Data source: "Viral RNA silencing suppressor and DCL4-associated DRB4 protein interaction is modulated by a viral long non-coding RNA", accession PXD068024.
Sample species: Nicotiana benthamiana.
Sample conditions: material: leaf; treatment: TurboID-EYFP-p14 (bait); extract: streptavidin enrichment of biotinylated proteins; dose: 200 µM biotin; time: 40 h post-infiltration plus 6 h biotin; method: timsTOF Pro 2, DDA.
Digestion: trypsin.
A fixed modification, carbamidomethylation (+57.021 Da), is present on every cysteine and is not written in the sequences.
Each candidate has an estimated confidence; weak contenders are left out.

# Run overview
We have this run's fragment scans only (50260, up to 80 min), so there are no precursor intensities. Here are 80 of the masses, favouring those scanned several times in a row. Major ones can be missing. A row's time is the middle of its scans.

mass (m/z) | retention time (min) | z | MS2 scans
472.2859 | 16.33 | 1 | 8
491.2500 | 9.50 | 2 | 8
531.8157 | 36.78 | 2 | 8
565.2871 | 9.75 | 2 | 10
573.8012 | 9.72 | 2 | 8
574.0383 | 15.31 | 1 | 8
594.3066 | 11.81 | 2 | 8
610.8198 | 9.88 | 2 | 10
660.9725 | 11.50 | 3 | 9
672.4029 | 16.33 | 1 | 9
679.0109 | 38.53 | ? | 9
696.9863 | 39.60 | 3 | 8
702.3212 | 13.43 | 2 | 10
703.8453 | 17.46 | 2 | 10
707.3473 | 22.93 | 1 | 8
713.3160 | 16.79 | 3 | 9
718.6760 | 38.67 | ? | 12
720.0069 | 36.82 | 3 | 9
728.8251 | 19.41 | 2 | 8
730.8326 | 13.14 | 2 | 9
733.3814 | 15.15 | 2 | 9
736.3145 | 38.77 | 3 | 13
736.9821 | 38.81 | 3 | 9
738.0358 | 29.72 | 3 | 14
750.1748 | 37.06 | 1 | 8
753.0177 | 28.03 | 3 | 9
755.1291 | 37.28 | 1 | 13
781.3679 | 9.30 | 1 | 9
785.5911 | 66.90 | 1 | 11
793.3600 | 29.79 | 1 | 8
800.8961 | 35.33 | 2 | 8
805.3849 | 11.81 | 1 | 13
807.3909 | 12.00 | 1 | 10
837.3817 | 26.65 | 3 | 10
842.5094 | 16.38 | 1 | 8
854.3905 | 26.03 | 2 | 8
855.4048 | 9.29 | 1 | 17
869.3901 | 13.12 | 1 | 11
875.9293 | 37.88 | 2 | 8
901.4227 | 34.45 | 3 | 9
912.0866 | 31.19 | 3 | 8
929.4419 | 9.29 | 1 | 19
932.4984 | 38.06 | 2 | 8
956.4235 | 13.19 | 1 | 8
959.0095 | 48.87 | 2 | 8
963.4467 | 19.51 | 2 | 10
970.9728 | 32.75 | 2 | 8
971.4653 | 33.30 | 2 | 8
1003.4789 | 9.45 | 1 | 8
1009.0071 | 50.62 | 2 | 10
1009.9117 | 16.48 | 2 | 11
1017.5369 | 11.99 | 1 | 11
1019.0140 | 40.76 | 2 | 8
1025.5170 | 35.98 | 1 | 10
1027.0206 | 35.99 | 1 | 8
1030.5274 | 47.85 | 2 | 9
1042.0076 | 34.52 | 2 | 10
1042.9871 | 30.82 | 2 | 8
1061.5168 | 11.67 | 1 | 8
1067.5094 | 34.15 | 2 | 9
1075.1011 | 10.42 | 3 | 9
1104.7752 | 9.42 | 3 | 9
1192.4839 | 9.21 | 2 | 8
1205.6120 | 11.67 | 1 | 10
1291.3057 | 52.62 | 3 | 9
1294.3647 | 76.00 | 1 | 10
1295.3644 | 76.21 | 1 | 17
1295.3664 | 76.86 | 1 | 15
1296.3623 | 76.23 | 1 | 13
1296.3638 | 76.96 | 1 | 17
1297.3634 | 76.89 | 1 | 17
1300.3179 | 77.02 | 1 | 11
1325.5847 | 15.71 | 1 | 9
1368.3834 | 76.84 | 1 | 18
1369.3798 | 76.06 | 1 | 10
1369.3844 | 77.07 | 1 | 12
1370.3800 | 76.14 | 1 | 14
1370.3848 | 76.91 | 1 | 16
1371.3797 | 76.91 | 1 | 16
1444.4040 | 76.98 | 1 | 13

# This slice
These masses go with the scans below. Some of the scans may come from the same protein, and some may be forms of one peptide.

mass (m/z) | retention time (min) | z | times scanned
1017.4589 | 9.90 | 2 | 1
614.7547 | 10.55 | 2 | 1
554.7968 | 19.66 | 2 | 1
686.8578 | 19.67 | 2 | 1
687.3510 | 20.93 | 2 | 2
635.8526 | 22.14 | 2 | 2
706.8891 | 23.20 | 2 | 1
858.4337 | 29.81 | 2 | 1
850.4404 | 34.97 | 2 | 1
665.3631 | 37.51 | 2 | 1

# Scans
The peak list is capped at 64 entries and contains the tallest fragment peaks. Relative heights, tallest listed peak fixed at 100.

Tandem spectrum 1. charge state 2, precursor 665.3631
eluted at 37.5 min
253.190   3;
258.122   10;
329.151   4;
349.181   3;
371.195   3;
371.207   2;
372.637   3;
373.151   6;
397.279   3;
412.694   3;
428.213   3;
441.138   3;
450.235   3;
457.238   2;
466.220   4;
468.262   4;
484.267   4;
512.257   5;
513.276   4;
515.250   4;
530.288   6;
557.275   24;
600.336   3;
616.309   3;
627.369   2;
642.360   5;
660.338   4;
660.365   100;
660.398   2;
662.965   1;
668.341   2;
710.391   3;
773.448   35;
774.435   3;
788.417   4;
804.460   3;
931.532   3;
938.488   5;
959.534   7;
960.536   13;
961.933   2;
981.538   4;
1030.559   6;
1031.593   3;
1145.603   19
Plausible peptides:
- AIDAWLPITSSR (prob. 0.99)
Protein: Lysine histidine transporter 1-like (LOC104248395, A0A1U7YW21, Nicotiana sylvestris)
Fragment matches: 258.12 internal-AW; 349.18 y3; 371.20 b4; 371.21 internal-AWL; 373.15 internal-DAW; 450.24 y4; 468.26 internal-AWLP; 557.28 b5; 642.36 y6-H2O; 660.37 y6; 773.45 y7; 959.53 y8; 981.54 b9; 1030.56 y9; 1145.60 y10

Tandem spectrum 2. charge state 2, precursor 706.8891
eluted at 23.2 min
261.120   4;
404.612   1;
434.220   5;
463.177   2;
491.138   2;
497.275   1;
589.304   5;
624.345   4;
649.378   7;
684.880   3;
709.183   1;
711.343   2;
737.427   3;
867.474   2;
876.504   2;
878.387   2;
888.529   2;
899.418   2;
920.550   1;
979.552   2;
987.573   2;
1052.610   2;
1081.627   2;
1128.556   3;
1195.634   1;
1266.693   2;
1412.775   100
Plausible peptides:
- DGRPVVIELTDAK (prob. 0.99)
Protein: Dihydrolipoyl dehydrogenase (LOC104246152, A0A1U7YAS2, Nicotiana sylvestris)
Fragment matches: 434.22 y4; 589.30 b11-H2O^2+; 624.35 b6; 649.38 y12^2+; 737.43 b7; 979.55 b9; 987.57 y9; 1195.63 b11; 1266.69 b12; 1412.78 prec

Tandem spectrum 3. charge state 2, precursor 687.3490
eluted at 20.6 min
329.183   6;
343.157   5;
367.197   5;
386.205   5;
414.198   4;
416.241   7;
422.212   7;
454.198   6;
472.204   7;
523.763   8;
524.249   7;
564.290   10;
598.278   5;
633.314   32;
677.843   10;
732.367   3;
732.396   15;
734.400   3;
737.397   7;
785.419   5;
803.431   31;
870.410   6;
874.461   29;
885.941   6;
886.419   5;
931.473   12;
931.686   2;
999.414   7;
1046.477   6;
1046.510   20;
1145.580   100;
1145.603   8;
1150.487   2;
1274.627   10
Plausible peptides:
- VEVN(+0.98)GAAVESLER (prob. 0.99)
Protein: Dynamin-related protein 5A (LOC104214162, A0A1U7V1G4, Nicotiana sylvestris)
Fragment matches: 523.76 y10^2+; 564.29 y11-H2O^2+; 633.31 y5; 732.40 y6; 785.42 y7-H2O; 803.43 y7; 870.41 b9; 874.46 y8; 931.47 y9; 1046.51 y10; 1145.58 y11; 1274.63 y12

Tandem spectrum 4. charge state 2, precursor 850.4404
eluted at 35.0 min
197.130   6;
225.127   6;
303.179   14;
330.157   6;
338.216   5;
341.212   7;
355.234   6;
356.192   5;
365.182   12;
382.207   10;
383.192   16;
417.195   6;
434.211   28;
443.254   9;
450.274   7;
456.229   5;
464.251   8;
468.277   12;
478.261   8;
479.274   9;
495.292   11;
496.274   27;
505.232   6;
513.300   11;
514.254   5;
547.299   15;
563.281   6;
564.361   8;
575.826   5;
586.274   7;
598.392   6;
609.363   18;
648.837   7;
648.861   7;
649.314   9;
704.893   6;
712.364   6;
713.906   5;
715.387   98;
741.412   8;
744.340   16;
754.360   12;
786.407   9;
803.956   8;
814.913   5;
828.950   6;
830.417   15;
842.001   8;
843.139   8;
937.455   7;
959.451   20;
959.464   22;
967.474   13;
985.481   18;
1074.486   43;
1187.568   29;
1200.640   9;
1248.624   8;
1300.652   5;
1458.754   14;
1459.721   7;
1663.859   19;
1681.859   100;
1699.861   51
Plausible peptides:
- QLGTLLDEDPAIMQR (prob. 0.99)
Protein: Dynamin-related protein 5A (LOC104214162, A0A1U7V1G4, Nicotiana sylvestris)
Fragment matches: 303.18 y2; 382.21 b4-H2O; 383.19 b4-NH3; 417.20 y3-NH3; 434.21 y3; 495.29 b5-H2O; 496.27 b5-NH3; 513.30 b5; 547.30 y4; 609.36 b6-NH3; 715.39 y6; 741.41 b7; 786.41 y14^2+; 830.42 y7; 959.46 y8; 967.47 b9-H2O; 985.48 b9; 1074.49 y9; 1187.57 y10; 1300.65 y11; 1699.86 prec

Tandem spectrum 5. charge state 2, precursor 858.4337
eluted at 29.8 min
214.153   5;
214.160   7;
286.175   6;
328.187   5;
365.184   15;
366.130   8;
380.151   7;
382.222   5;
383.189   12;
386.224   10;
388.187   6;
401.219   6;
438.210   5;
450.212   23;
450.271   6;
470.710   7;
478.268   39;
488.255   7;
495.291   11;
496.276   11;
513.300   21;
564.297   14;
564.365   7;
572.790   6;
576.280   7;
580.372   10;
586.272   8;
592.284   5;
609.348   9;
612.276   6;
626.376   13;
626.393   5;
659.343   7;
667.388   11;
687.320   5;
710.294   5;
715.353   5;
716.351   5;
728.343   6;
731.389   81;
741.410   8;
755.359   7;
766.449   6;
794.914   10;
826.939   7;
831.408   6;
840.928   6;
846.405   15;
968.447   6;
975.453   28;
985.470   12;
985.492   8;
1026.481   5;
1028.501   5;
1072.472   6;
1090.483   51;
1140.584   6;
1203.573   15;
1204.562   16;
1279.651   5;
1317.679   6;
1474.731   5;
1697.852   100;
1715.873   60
Relative to scan 4, the neutral mass is about 15.99 Da heavier. The peaks in common include that scan's b5, b7 and b9. Shifted by that mass: scan 4's y6 to 731.39, y7 to 846.41, y8 to 975.45, y9 to 1090.48, y10 to 1203.57.
Plausible peptides:
- QLGTLLDEDPAIM(+15.99)QR (prob. 0.99)
Protein: Dynamin-related protein 5A (LOC104214162, A0A1U7V1G4, Nicotiana sylvestris)
Fragment matches: 214.15 a2; 383.19 b4-NH3; 450.21 y3; 495.29 b5-H2O; 496.28 b5-NH3; 513.30 b5; 626.39 b6; 667.39 y6-CH4SO; 731.39 y6; 741.41 b7; 846.41 y7; 968.45 b9-NH3; 975.45 y8; 985.49 b9; 1026.48 y9-CH4SO; 1072.47 y9-H2O; 1090.48 y9; 1203.57 y10; 1474.73 y13; 1715.87 prec

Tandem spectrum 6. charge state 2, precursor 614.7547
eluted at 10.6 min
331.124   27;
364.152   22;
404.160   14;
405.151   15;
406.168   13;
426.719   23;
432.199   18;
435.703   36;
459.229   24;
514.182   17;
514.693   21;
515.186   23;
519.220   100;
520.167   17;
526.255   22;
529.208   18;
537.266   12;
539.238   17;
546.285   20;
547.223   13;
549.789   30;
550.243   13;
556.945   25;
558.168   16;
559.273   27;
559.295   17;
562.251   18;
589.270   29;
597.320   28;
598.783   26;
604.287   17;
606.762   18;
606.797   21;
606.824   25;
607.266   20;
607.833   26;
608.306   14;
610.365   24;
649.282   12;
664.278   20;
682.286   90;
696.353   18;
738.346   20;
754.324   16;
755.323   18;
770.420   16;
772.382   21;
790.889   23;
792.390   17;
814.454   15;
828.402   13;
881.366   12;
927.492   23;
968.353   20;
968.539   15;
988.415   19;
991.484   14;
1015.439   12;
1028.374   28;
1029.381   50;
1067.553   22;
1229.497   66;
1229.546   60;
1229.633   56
Plausible peptides:
- SIDCAYPCDK (prob. 0.40)
Protein: Pectin acetylesterase (LOC104229004, A0A1U7WIV7, Nicotiana sylvestris), if the peptide is right
Fragment matches: 404.16 y3-H2O; 405.15 y3-NH3; 514.69 y8^2+; 519.22 y4; 529.21 b5-H2O; 547.22 b5; 664.28 y5-H2O; 682.29 y5; 1028.37 y8

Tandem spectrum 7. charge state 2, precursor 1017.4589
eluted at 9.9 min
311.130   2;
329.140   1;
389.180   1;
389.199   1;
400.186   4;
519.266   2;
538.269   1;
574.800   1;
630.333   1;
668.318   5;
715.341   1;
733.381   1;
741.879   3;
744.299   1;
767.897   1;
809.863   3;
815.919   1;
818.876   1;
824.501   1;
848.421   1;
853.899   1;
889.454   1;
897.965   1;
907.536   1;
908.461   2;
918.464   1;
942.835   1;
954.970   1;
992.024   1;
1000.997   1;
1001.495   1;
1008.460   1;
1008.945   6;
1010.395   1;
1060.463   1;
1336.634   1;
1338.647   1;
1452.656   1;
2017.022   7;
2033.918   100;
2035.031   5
Plausible peptides:
- (+42.01)-GTQAPSDPNYNNDKVDTR (prob. 0.60)
Protein: Lysine histidine transporter 1-like (LOC104248395, A0A1U7YW21, Nicotiana sylvestris), if the peptide is right
Fragment matches: 311.13 b3-H2O; 329.14 b3; 400.19 b4; 668.32 y11^2+; 733.38 y6; 1008.46 prec-H2O^2+; 1008.95 prec-NH3^2+; 2033.92 prec

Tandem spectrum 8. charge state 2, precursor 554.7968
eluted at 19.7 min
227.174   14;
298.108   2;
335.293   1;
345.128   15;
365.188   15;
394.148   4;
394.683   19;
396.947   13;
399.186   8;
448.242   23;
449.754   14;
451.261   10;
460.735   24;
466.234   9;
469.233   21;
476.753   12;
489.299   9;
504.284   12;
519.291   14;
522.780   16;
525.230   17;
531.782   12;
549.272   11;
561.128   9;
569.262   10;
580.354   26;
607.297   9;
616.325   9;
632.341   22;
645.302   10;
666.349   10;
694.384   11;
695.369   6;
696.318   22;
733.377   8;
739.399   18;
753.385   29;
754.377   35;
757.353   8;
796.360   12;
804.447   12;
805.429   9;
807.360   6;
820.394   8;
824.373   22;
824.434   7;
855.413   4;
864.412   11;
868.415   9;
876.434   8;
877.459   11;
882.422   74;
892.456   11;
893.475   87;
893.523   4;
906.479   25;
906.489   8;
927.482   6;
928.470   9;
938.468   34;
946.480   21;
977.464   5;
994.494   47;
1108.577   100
Plausible peptides:
- LIESSLTSMK (prob. 0.85)
Protein: Dynamin-related protein 5A (LOC104214162, A0A1U7V1G4, Nicotiana sylvestris)
Fragment matches: 227.17 b2; 365.19 y3; 466.23 y4; 666.35 y6; 753.39 y7; 864.41 y8-H2O; 882.42 y8

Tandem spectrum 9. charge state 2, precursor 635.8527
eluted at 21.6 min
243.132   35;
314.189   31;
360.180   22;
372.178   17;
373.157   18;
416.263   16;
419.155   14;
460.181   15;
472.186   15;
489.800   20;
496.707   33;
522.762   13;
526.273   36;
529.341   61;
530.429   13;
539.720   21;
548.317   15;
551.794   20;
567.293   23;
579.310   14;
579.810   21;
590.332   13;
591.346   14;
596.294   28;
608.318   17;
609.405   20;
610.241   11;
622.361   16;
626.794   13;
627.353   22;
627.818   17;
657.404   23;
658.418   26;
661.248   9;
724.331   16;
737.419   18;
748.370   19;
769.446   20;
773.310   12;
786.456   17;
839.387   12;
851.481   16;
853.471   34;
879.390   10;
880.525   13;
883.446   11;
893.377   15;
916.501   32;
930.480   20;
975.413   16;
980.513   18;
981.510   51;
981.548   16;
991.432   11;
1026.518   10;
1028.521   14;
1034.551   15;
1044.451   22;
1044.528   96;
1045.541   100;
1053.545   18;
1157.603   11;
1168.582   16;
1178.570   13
Plausible peptides:
- IIEEEQLQLR (prob. 0.99)
Protein: Uncharacterized protein LOC104247738 (LOC104247738, A0A1U7YJG1, Nicotiana sylvestris)
Fragment matches: 372.18 internal-IEE; 416.26 y3; 522.76 y8^2+; 529.34 y4; 579.31 y9^2+; 596.29 b5-H2O; 657.40 y5; 786.46 y6; 1026.52 y8-H2O; 1044.53 y8; 1157.60 y9

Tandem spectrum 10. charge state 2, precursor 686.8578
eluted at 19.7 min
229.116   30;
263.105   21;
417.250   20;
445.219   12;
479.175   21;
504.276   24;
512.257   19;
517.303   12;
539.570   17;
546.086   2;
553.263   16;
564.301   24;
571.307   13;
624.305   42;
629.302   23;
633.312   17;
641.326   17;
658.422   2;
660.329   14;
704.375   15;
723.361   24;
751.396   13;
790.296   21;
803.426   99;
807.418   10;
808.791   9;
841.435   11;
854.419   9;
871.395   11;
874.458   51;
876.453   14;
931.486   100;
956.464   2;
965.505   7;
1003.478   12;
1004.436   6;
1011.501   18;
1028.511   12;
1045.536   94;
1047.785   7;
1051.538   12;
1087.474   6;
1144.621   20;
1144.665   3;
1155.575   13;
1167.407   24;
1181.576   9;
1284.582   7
Relative to scan 3, this peptide measures about 0.98 Da lighter. Shared peaks include scan 3's y5, y7, y8 and y9. Moved by the same mass: scan 3's y10 to 1045.54.
Plausible peptides:
- VEVNGAAVESLER (prob. 0.99)
Protein: Dynamin-related protein 5A (LOC104214162, A0A1U7V1G4, Nicotiana sylvestris)
Fragment matches: 229.12 b2; 417.25 y3; 504.28 y4; 553.26 b6-NH3; 624.31 b7-NH3; 633.31 y5; 641.33 b7; 723.36 b8-NH3; 803.43 y7; 874.46 y8; 931.49 y9; 956.46 b10; 1028.51 y10-NH3; 1045.54 y10; 1051.54 b11-H2O; 1181.58 b12-NH3

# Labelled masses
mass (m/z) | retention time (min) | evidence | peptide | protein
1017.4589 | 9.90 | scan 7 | (+42.01)-GTQAPSDPNYNNDKVDTR (uncertain) | Lysine histidine transporter 1-like (A0A1U7YW21), if the peptide is right
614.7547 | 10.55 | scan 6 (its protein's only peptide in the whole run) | SIDCAYPCDK (only a guess) | Pectin acetylesterase (A0A1U7WIV7), if the peptide is right (rests on one peptide)
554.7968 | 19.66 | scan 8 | LIESSLTSMK | Dynamin-related protein 5A (A0A1U7V1G4)
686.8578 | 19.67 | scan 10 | VEVNGAAVESLER | Dynamin-related protein 5A (A0A1U7V1G4)
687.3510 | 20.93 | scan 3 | VEVN(+0.98)GAAVESLER | Dynamin-related protein 5A (A0A1U7V1G4)
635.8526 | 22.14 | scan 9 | IIEEEQLQLR | Uncharacterized protein LOC104247738 (A0A1U7YJG1)
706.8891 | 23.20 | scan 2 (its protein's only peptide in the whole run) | DGRPVVIELTDAK | Dihydrolipoyl dehydrogenase (A0A1U7YAS2) (rests on one peptide)
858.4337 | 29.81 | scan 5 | QLGTLLDEDPAIM(+15.99)QR | Dynamin-related protein 5A (A0A1U7V1G4)
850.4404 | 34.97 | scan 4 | QLGTLLDEDPAIMQR | Dynamin-related protein 5A (A0A1U7V1G4)
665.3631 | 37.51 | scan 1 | AIDAWLPITSSR | Lysine histidine transporter 1-like (A0A1U7YW21)

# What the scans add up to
- Scans 3, 4, 5, 8 and 10: 3 peptides of Dynamin-related protein 5A (LOC104214162, A0A1U7V1G4, Nicotiana sylvestris). These scans cover residues 409-418, 454-466 and 570-584 of its 609 residues.